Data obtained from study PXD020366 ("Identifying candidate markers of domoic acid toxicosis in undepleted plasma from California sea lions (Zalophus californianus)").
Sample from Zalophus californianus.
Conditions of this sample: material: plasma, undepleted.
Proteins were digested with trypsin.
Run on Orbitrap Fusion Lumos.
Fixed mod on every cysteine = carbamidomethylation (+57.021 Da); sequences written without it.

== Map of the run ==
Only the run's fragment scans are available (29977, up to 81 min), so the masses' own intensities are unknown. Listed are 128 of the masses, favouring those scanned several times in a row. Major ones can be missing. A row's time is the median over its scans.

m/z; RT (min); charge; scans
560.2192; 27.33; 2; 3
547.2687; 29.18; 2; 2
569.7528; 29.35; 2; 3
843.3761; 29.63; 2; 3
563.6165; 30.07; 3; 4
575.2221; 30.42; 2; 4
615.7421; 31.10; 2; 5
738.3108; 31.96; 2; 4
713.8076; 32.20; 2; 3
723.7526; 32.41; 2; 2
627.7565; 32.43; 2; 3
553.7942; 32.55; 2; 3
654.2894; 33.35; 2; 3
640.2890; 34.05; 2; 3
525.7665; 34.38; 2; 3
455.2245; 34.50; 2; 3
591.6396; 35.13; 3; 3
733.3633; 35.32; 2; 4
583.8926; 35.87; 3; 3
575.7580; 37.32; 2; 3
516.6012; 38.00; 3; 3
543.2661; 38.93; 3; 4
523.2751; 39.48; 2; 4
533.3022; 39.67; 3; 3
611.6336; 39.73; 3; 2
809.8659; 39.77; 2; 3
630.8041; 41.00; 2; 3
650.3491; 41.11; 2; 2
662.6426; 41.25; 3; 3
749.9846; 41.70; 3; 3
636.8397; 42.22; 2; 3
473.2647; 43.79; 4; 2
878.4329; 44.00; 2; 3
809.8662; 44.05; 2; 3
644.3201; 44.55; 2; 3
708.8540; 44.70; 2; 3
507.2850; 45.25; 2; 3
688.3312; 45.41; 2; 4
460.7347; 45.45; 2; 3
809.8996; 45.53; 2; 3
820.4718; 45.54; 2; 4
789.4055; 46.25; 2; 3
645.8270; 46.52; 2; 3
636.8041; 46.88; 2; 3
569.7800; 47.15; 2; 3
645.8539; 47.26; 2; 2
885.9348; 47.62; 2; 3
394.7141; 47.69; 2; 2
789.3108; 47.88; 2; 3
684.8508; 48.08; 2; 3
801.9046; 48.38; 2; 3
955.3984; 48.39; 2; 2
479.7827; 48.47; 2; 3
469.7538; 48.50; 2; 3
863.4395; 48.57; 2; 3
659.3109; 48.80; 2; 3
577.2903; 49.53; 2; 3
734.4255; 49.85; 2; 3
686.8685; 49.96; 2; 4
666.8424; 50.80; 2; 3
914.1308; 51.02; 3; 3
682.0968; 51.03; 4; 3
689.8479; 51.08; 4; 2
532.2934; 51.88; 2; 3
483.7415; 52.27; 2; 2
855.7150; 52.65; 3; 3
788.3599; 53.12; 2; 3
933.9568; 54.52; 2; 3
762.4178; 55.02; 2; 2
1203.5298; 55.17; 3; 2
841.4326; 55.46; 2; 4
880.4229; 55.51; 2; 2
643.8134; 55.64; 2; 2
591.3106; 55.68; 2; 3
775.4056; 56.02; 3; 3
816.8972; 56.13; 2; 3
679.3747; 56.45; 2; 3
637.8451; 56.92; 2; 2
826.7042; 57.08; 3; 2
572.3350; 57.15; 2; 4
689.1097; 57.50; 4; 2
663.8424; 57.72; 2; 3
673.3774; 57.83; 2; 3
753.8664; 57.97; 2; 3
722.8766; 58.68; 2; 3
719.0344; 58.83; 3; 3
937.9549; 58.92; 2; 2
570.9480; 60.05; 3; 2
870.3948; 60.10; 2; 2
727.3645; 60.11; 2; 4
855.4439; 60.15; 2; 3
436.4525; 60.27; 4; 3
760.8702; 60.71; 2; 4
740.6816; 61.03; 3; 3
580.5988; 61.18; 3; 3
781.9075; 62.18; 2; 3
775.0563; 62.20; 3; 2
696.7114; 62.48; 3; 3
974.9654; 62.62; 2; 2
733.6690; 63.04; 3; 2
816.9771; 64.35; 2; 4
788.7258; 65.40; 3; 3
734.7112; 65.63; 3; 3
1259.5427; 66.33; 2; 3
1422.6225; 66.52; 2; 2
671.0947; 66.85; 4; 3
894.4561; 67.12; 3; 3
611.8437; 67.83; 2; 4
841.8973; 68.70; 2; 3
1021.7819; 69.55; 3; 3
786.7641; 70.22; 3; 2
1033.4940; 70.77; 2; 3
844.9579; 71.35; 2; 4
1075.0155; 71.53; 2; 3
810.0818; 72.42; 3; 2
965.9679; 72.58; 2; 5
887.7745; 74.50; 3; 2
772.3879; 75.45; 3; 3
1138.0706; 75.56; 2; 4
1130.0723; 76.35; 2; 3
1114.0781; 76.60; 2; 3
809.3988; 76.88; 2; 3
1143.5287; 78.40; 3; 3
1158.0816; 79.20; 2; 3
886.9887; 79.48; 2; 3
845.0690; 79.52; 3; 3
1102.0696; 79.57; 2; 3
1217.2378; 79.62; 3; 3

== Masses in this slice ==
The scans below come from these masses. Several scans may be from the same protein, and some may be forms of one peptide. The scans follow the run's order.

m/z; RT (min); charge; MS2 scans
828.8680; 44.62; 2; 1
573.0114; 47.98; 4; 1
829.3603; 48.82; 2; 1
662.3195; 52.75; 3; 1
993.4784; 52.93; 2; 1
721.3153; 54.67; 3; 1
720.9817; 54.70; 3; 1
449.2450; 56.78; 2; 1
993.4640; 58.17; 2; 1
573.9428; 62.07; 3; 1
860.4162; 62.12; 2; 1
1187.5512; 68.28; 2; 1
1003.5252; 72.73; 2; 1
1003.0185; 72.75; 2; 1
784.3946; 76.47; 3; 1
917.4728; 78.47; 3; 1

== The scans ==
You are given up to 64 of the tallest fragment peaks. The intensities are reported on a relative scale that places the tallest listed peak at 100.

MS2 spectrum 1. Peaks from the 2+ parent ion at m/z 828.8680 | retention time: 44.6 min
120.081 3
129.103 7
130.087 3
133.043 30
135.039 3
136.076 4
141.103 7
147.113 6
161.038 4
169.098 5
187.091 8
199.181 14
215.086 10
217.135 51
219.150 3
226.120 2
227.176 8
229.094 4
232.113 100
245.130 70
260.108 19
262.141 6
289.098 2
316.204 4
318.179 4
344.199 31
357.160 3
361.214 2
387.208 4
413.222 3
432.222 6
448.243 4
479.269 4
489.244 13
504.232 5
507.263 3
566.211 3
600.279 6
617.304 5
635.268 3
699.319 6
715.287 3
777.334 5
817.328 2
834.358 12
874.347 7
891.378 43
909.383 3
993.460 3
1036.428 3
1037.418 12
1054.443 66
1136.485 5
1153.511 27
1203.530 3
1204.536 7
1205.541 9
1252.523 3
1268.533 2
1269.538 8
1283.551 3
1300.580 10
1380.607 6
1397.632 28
Fragment annotation: y1 (147.113); y3 (318.179); y4 (432.222); y5 (489.244); y6 (617.304); y7 (777.334); y8 (834.358); y9 (891.378); y10 (1054.443); y11 (1153.511); y12 (1300.580); y13 (1397.632); y13^2+ (699.319); b2 (260.108); b3 (357.160); b4 (504.232); y1-H2O (129.103); y1-NH3 (130.087); y6-NH3 (600.279); y8-NH3 (817.328); y9-NH3 (874.347); y10-NH3 (1037.418); y11-NH3 (1136.485); y12-NH3 (1283.551); y13-NH3 (1380.607); a1 (133.043); a2 (232.113); int PF-CO (217.135); int GNG (229.094); int PF (245.130); int CQ (289.098); int VPF (344.199); int PFVY (507.263); immonium F (120.081); immonium Y (136.076)
Call: CVPFVYGGCQGNGNK (confident, 99%)
Protein: Protein AMBP (LOC113934374, A0A6J2ES20)

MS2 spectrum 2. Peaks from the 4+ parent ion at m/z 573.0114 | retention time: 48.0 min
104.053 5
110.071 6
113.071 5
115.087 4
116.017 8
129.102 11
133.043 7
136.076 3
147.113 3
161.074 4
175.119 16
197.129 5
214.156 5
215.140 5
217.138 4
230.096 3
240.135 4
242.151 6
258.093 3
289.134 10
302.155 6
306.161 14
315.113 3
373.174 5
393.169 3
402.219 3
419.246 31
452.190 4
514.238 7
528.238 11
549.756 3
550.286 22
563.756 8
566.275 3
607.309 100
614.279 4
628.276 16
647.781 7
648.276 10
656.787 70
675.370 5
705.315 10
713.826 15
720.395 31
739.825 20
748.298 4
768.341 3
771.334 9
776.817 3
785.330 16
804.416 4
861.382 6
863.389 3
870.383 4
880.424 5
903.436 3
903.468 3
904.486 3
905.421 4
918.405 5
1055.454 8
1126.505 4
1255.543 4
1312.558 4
Fragment annotation: y1 (175.119); y2 (306.161); y3 (419.246); y4 (550.286); y5 (607.309); y6 (720.395); y7 (880.424); b3 (373.174); b6 (748.298); b7 (861.382); b8 (918.405); b9 (1055.454); b9^2+ (528.238); b10 (1126.505); b10^2+ (563.756); b11 (1255.543); b11^2+ (628.276); b12 (1312.558); b12^2+ (656.787); b13^2+ (705.315); b14^2+ (785.330); b16^2+ (870.383); y2-NH3 (289.134); y3-NH3 (402.219); b2-H2O (240.135); b12-H2O^2+ (647.781); b12-NH3^2+ (648.276); b14-NH3^2+ (776.817); int QL-CO (214.156); int PC-CO (230.096); int QL (242.151); int PC (258.093); int LGM (302.155); int GPC (315.113); immonium M (104.053); immonium H (110.071); immonium C(cam) (133.043)
Call: KEDSCQLGHAEGPCLGMIMR (confident, 99%)
Protein: Protein AMBP (LOC113934374, A0A6J2ES20)

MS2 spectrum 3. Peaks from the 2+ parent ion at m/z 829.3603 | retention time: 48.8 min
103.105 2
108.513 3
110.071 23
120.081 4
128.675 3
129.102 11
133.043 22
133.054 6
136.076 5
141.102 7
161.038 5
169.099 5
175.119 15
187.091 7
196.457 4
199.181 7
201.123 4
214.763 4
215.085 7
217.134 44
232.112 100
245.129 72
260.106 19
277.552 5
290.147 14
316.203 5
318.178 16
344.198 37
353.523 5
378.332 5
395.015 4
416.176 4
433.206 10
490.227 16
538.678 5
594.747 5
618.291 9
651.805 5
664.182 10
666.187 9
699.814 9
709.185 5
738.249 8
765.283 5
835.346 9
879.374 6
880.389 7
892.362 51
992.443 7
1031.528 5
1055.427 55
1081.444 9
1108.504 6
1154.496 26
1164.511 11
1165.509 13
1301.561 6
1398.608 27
Against scan 1, the neutral mass is about 0.98 Da heavier. Shared peaks include that scan's b2 and y3. Shifted by that mass: that scan's y4 to 433.206, y5 to 490.227, y6 to 618.291, y8 to 835.346, y9 to 892.362.
Fragment annotation: y3 (318.178); y4 (433.206); y5 (490.227); y6 (618.291); y8 (835.346); y9 (892.362); y10 (1055.427); y11 (1154.496); y12 (1301.561); y13 (1398.608); y13^2+ (699.814); b2 (260.106); y1-H2O (129.102); y4-NH3 (416.176); a1 (133.043); a2 (232.112); int PF-CO (217.134); int PF (245.129); int VPF (344.198); immonium F (120.081); immonium Y (136.076)
Call: CVPFVYGGCQGN[Deamidated]GNK (confident, 98%)
Protein: Protein AMBP (LOC113934374, A0A6J2ES20)

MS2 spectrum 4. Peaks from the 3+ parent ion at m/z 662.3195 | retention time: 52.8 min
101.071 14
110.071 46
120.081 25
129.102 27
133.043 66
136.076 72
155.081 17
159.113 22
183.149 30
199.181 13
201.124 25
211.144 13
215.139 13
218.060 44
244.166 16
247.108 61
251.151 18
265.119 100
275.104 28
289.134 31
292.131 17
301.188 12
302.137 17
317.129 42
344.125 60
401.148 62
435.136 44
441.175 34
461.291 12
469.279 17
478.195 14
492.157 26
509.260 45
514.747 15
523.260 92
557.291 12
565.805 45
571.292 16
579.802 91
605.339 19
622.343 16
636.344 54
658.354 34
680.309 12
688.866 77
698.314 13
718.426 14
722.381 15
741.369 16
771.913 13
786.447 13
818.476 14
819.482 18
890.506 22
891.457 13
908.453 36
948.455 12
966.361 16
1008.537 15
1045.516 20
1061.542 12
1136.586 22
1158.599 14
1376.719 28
Fragment annotation: y4 (469.279); y13 (1376.719); y13^2+ (688.866); y2-H2O (201.124); b2-H2O (275.104); b3-H2O (435.136); b4-H2O (492.157); a2 (265.119); int CGV (317.129); int PGNGD (441.175); immonium H (110.071); immonium C(cam) (133.043); immonium Y (136.076)
Call: EYCGVPGNGDKEPLHLLS (tentative, 60%) or other (tentative, 40%)
Protein: Protein AMBP (LOC113934374, A0A6J2ES20), if the peptide is right

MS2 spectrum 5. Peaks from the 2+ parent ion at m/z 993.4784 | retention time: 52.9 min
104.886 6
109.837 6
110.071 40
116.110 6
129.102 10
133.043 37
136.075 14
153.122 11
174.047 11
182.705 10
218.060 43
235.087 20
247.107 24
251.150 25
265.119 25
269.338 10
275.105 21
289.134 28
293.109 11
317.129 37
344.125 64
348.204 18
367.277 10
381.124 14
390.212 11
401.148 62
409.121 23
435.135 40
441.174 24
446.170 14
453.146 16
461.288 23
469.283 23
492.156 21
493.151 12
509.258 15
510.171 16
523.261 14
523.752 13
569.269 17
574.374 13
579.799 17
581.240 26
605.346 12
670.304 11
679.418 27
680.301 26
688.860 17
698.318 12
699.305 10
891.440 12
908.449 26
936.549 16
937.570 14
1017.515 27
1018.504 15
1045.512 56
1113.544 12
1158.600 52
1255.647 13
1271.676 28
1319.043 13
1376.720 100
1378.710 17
Fragment annotation: y4 (469.283); y6 (679.418); y8 (936.549); y13 (1376.720); y13^2+ (688.860); b2 (293.109); b3 (453.146); b4 (510.171); b2-H2O (275.105); b3-H2O (435.135); b4-H2O (492.156); a2 (265.119); int CGV (317.129); int PLH (348.204); int YCG (381.124); int PGNGD (441.174); int PLHL (461.288); int PGNGDK (569.269); int PLHLL (574.374); immonium H (110.071); immonium C(cam) (133.043); immonium Y (136.075)
Call: EYCGVPGNGDKEPLHLLS selected as M+1 (leaning, 80%) or other (doubtful, 20%)
Protein: Protein AMBP (LOC113934374, A0A6J2ES20), if the peptide is right

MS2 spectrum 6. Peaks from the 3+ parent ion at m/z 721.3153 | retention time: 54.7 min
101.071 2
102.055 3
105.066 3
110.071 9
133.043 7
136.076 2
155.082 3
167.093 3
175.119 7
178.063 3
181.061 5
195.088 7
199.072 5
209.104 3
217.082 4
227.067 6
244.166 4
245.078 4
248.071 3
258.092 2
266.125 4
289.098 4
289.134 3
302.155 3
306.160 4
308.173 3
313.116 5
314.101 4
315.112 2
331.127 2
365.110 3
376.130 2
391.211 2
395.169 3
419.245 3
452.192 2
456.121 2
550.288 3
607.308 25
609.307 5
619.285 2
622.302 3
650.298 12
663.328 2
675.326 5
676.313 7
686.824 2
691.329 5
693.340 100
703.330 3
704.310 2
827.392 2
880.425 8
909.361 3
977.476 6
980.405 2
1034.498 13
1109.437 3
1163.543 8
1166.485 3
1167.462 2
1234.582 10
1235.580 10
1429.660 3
Fragment annotation: y1 (175.119); y2 (306.160); y3 (419.245); y4 (550.288); y5 (607.308); y7 (880.425); y8 (977.476); y9 (1034.498); y10 (1163.543); y11 (1234.582); b2 (245.078); y2-NH3 (289.134); b2-H2O (227.067); b3-H2O (314.101); b8-H2O (909.361); b10-H2O (1109.437); a1 (102.055); a2 (217.082); int GHA (266.125); int LGM (302.155); int LGH (308.173); int GPC (315.112); int SCQ (376.130); int GHAE (395.169); immonium Q (101.071); immonium H (110.071); immonium C(cam) (133.043); y11 iso1 (1235.580)
Call: EDSCQLGHAEGPCLGMIMR selected as M+1 (confident, 99%)
Protein: Protein AMBP (LOC113934374, A0A6J2ES20)

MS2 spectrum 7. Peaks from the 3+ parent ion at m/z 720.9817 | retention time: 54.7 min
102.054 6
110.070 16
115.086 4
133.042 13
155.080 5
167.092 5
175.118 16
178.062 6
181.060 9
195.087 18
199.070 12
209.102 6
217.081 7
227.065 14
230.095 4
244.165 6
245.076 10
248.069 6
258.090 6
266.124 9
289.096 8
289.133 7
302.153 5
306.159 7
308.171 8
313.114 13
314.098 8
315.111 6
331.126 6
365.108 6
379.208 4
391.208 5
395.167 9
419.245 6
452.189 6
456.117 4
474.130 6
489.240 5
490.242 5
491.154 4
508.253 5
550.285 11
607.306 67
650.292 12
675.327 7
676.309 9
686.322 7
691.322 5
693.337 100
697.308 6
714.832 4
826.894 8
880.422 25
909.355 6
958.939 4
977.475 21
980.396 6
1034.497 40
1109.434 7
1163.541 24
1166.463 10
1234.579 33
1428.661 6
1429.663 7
Relative to scan 2, the neutral mass is about 128.09 Da lighter. Recurring here: that scan's y1, y2, y3, y4, y5 and y7. Moved by the same mass: that scan's b3 to 245.076 (b2 here).
Fragment annotation: y1 (175.118); y2 (306.159); y3 (419.245); y4 (550.285); y5 (607.306); y7 (880.422); y8 (977.475); y8^2+ (489.240); y9 (1034.497); y10 (1163.541); y11 (1234.579); y12^2+ (686.322); y13 (1428.661); y13^2+ (714.832); y17^2+ (958.939); b2 (245.076); y2-NH3 (289.133); y15-NH3^2+ (826.894); b2-H2O (227.065); b3-H2O (314.098); b4-H2O (474.130); b8-H2O (909.355); b9-H2O (980.396); b10-H2O (1109.434); b11-H2O (1166.463); a1 (102.054); a2 (217.081); int GP (155.080); int GH-CO (167.092); int GH (195.087); int HA (209.102); int PC-CO (230.095); int SC (248.069); int PC (258.090); int GHA (266.124); int CQ (289.096); int LGM (302.153); int LGH (308.171); int GPC (315.111); int LGHA (379.208); int GHAE (395.167); int DSCQ (491.154); immonium H (110.070); immonium C(cam) (133.042); y13 iso1 (1429.663)
Call: EDSCQLGHAEGPCLGMIMR (confident, 99%)
Protein: Protein AMBP (LOC113934374, A0A6J2ES20)

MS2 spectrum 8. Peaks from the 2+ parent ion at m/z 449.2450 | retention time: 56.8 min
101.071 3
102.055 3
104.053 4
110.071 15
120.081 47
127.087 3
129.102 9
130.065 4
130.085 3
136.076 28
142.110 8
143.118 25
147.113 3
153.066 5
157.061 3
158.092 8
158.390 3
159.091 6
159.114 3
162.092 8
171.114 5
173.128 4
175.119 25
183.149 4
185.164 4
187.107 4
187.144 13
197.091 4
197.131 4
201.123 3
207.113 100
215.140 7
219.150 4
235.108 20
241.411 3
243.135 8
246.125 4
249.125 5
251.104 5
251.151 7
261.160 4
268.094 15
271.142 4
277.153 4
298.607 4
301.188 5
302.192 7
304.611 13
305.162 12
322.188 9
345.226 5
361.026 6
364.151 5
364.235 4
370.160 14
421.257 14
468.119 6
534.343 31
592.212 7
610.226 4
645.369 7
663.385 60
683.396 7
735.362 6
Fragment annotation: y1 (175.119); y2 (322.188); y3 (421.257); y4 (534.343); y5 (663.385); b2 (235.108); b3 (364.151); y1-NH3 (158.092); y2-NH3 (305.162); y5-H2O (645.369); a2 (207.113); int EI-CO (215.140); int EI (243.135); immonium E (102.055); immonium F (120.081)
Call: SFEIVFR (confident, 99%)
Protein: Basement membrane-specific heparan sulfate proteoglycan core protein (HSPG2, A0A6J2DYN7)

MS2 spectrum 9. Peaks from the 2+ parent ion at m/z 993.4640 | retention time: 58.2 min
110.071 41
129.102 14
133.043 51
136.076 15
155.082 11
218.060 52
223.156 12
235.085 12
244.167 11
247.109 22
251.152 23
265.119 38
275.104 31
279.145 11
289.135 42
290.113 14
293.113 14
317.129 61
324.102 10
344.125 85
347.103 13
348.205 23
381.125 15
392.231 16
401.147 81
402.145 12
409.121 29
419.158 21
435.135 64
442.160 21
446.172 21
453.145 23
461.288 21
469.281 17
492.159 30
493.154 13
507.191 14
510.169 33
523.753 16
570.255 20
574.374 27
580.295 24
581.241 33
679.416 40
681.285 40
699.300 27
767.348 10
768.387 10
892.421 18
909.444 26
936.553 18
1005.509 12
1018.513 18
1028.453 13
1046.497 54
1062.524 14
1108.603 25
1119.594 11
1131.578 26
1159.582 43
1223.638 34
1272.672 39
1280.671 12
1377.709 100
Fragment annotation: y4 (469.281); y6 (679.416); y8 (936.553); y10 (1108.603); y11 (1223.638); y12 (1280.671); y13 (1377.709); b2 (293.113); b3 (453.145); b4 (510.169); b2-H2O (275.104); b3-H2O (435.135); b4-H2O (492.159); a2 (265.119); int CGV (317.129); int PLH (348.205); int YCG (381.125); int PGN[Deamidated]GD (442.160); int PLHL (461.288); int PGN[Deamidated]GDK (570.255); int PLHLL (574.374); immonium H (110.071); immonium C(cam) (133.043); immonium Y (136.076)
Call: EYCGVPGN[Deamidated]GDKEPLHLLS (fairly confident, 90%)
Protein: Protein AMBP (LOC113934374, A0A6J2ES20)

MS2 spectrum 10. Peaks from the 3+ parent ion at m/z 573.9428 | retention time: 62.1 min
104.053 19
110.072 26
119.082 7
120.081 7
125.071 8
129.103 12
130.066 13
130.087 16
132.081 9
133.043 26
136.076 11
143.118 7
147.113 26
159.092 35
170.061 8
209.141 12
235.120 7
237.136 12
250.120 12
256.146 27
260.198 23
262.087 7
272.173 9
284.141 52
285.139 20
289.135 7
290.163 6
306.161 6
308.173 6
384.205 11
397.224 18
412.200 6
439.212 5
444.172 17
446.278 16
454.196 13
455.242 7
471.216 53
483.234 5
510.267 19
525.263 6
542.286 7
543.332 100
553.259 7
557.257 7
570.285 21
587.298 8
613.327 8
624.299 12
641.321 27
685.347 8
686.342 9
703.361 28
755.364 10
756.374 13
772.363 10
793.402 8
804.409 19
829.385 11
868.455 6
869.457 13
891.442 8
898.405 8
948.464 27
Fragment annotation: y1 (147.113); y2 (260.198); y3 (446.278); y4 (543.332); y4^2+ (272.173); y5 (703.361); y6 (804.409); y7 (891.442); y8 (948.464); b3 (471.216); b4 (570.285); b5 (641.321); b6 (772.363); b7 (829.385); y1-H2O (129.103); y1-NH3 (130.087); y5-NH3 (686.342); b8-H2O (898.405); a2 (306.161); a4 (542.286); a5 (613.327); int HV-CO (209.141); int HV (237.136); int PW-CO (256.146); int TC (262.087); int PW (284.141); int HVA (308.173); int FHV (384.205); int PWL (397.224); int HVAM (439.212); int CPW (444.172); int FHVA (455.242); int CPWL (557.257); immonium M (104.053); immonium H (110.072); immonium F (120.081); immonium C(cam) (133.043); immonium W (159.092)
Call: WFHVAMGSTCPWLK (confident, 99%)
Protein: Protein AMBP (LOC113934374, A0A6J2ES20)

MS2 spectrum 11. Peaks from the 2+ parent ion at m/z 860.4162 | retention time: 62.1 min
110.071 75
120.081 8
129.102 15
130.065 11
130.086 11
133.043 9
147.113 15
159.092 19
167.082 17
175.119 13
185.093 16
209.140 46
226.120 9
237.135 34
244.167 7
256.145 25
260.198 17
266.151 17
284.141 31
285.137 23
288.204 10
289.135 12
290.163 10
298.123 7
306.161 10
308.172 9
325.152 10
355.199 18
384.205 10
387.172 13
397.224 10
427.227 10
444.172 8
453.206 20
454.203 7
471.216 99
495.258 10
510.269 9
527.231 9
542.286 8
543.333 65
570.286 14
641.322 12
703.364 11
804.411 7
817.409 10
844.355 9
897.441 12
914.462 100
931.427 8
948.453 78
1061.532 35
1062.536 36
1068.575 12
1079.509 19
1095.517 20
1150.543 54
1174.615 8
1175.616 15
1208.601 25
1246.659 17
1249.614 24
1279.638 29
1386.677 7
Same neutral mass as scan 10, in a different charge state and at about the same time. Shared peaks include that scan's b3, b4, b5, y1, y2, y4, y5 and y6.
Fragment annotation: y1 (147.113); y2 (260.198); y4 (543.333); y5 (703.364); y6 (804.411); y9 (1079.509); y10 (1150.543); y11 (1249.614); y12 (1386.677); b3 (471.216); b4 (570.286); b5 (641.322); y1-H2O (129.102); y1-NH3 (130.086); b3-H2O (453.206); a2 (306.161); a4 (542.286); int HV-CO (209.140); int HV (237.135); int PW-CO (256.145); int PW (284.141); int FH (285.137); int HVA (308.172); int FHV (384.205); int PWL (397.224); int CPW (444.172); immonium H (110.071); immonium F (120.081); immonium C(cam) (133.043); immonium W (159.092)
Call: WFHVAMGSTCPWLK (fairly confident, 90%)
Protein: Protein AMBP (LOC113934374, A0A6J2ES20)

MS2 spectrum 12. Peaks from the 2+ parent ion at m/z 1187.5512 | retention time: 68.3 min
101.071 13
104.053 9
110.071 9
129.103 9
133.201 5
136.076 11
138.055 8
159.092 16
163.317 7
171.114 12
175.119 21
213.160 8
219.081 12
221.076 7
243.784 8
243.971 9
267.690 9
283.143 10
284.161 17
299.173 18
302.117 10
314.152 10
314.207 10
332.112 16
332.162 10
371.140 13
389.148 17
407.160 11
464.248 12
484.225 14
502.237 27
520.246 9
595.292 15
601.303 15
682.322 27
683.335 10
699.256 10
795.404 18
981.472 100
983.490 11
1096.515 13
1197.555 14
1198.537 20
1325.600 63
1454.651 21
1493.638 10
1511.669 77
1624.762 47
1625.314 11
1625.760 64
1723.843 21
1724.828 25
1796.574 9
Fragment annotation: y1 (175.119); y4 (464.248); y5 (595.292); y6 (682.322); y7 (795.404); y9 (981.472); y10 (1096.515); y11 (1197.555); y13 (1325.600); y14 (1454.651); y15 (1511.669); y16 (1624.762); y17 (1723.843); b2 (219.081); y15-H2O (1493.638); b3-H2O (332.112); int LG (171.114); int LV (213.160); int TLV (314.207); int SMST (407.160); immonium M (104.053); y16 iso1 (1625.760)
Call: MSMSTLVLGEGATDGEISMTSTR (confident, 99%)
Protein: Protein AMBP (LOC113934374, A0A6J2ES20)

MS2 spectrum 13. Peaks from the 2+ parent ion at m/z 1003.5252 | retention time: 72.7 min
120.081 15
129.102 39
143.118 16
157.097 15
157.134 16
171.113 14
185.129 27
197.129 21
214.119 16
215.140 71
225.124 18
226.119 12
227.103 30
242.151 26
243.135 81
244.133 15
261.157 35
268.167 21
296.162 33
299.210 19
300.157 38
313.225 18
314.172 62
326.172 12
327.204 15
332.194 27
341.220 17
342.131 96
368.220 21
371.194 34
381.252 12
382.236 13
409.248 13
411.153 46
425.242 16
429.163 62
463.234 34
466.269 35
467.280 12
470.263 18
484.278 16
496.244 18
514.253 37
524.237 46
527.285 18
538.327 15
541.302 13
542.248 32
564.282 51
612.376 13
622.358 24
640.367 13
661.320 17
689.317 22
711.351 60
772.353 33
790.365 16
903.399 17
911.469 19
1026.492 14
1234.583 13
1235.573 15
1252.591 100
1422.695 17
Fragment annotation: y2 (261.157); y3 (332.194); y4 (463.234); y5 (564.282); y6 (711.351); y8 (911.469); y9 (1026.492); y11 (1252.591); y13 (1422.695); b2 (243.135); b3 (314.172); b5 (484.278); b7 (640.367); y1-H2O (129.102); y2-NH3 (244.133); y11-H2O (1234.583); y11-NH3 (1235.573); b2-H2O (225.124); b3-H2O (296.162); b4-H2O (409.248); b5-H2O (466.269); b7-H2O (622.358); a2 (215.140); a7 (612.376); int LG-CO (143.118); int GV (157.097); int LA-CO (157.134); int LG (171.113); int LA (185.129); int GVG (214.119); int PE (227.103); int ALG (242.151); int GIP (268.167); int LGVG (327.204); int ALGV (341.220); int PED (342.131); int PEDS (429.163); int PEDSI (542.248); int PEDSIF (689.317); immonium F (120.081)
Call: ELALGVGIPEDSIFTMANK selected as M+1 (confident, 99%)
Protein: Protein AMBP (LOC113934374, A0A6J2ES20)

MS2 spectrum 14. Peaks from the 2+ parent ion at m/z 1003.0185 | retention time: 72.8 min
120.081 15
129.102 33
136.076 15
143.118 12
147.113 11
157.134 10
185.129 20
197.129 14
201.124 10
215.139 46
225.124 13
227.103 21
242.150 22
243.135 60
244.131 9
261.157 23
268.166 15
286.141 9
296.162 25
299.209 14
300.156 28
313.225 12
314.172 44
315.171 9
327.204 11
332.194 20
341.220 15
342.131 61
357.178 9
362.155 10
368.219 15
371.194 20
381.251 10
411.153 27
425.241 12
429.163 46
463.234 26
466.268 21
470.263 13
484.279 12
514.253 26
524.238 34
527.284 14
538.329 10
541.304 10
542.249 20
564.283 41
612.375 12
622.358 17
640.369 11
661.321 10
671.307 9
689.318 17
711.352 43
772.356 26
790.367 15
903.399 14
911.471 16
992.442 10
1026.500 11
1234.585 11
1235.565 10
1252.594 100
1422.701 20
Fragment annotation: y1 (147.113); y2 (261.157); y3 (332.194); y4 (463.234); y5 (564.283); y6 (711.352); y8 (911.471); y9 (1026.500); y11 (1252.594); y13 (1422.701); b2 (243.135); b3 (314.172); b5 (484.279); b7 (640.369); y1-H2O (129.102); y2-NH3 (244.131); y3-NH3 (315.171); y11-H2O (1234.585); y11-NH3 (1235.565); b2-H2O (225.124); b3-H2O (296.162); b5-H2O (466.268); b7-H2O (622.358); a2 (215.139); a7 (612.375); int LA-CO (157.134); int LA (185.129); int SI (201.124); int PE (227.103); int ALG (242.150); int GIP (268.166); int LGVG (327.204); int ALGV (341.220); int PED (342.131); int PEDS (429.163); int PEDSI (542.249); int PEDSIF (689.318); immonium F (120.081)
Call: ELALGVGIPEDSIFTMANK (confident, 99%)
Protein: Protein AMBP (LOC113934374, A0A6J2ES20)

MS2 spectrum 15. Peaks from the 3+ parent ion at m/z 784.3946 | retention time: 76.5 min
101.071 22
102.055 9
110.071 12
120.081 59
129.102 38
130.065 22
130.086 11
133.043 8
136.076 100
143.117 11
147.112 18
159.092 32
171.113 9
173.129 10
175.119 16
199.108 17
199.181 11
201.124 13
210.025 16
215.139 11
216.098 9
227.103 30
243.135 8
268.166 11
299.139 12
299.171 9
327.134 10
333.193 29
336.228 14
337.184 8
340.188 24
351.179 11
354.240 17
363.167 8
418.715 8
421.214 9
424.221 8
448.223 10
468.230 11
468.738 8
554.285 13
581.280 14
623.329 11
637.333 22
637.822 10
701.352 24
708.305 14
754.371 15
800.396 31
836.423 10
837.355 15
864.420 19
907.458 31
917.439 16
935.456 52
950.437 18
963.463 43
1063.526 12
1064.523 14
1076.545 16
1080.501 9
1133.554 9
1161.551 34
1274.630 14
Fragment annotation: no ion series assigned
Call: not identified

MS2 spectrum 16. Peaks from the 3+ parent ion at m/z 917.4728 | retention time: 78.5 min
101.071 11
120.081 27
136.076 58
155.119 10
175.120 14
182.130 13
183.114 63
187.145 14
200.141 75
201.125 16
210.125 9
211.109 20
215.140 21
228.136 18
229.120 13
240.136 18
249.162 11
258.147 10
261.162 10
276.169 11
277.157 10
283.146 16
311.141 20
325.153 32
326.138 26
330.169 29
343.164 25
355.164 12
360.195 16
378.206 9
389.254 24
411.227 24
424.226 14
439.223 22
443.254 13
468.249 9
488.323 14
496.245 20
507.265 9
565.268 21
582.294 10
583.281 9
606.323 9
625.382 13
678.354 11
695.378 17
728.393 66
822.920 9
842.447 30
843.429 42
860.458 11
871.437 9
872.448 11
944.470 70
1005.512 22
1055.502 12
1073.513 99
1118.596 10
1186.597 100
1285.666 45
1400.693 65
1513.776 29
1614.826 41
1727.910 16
Fragment annotation: y3 (439.223); b8 (843.429); b9 (944.470); b10 (1073.513); b13 (1400.693); b14 (1513.776); b15^2+ (822.920); y2-H2O (258.147); y3-H2O^2+ (211.109); y7-NH3^2+ (424.226); b4-NH3 (355.164); b6-H2O (582.294); b6-NH3 (583.281); b10-H2O (1055.502); int TEV (330.169); immonium Y (136.076)
Call: DAKGDLDKTEVMPIMLEVVNIYEK (doubtful, 25%) or other (leaning, 75%)
Protein: Very large A-kinase anchor protein (CRYBG3, A0A6J2CEL1), if the peptide is right

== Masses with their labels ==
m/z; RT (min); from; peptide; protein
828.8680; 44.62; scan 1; CVPFVYGGCQGNGNK; Protein AMBP (A0A6J2ES20)
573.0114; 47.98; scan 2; KEDSCQLGHAEGPCLGMIMR; Protein AMBP (A0A6J2ES20)
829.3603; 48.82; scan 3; CVPFVYGGCQGN[Deamidated]GNK; Protein AMBP (A0A6J2ES20)
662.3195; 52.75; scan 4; EYCGVPGNGDKEPLHLLS (uncertain); Protein AMBP (A0A6J2ES20), if the peptide is right
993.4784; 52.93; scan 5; EYCGVPGNGDKEPLHLLS selected as M+1 (uncertain); Protein AMBP (A0A6J2ES20), if the peptide is right
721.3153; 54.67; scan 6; EDSCQLGHAEGPCLGMIMR selected as M+1; Protein AMBP (A0A6J2ES20)
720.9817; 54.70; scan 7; EDSCQLGHAEGPCLGMIMR; Protein AMBP (A0A6J2ES20)
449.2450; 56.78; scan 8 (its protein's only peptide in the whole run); SFEIVFR; HSPG2 (rests on one peptide)
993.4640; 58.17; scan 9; EYCGVPGN[Deamidated]GDKEPLHLLS; Protein AMBP (A0A6J2ES20)
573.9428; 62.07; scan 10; WFHVAMGSTCPWLK; Protein AMBP (A0A6J2ES20)
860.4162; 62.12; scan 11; WFHVAMGSTCPWLK; Protein AMBP (A0A6J2ES20)
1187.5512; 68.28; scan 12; MSMSTLVLGEGATDGEISMTSTR; Protein AMBP (A0A6J2ES20)
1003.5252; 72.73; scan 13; ELALGVGIPEDSIFTMANK selected as M+1; Protein AMBP (A0A6J2ES20)
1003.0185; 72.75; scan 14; ELALGVGIPEDSIFTMANK; Protein AMBP (A0A6J2ES20)
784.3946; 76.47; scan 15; unassigned; -
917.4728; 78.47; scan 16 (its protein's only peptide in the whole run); DAKGDLDKTEVMPIMLEVVNIYEK (only a guess); CRYBG3, if the peptide is right (rests on one peptide)

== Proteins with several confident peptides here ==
- Scans 1, 2, 3, 6, 7, 9, 10, 11, 12, 13 and 14: 7 peptides of Protein AMBP (LOC113934374, A0A6J2ES20). These scans cover residues 44-57, 63-85, 167-185, 227-246, 312-326 and 335-352 of its 352 residues. Scans 4 and 5 may belong here too.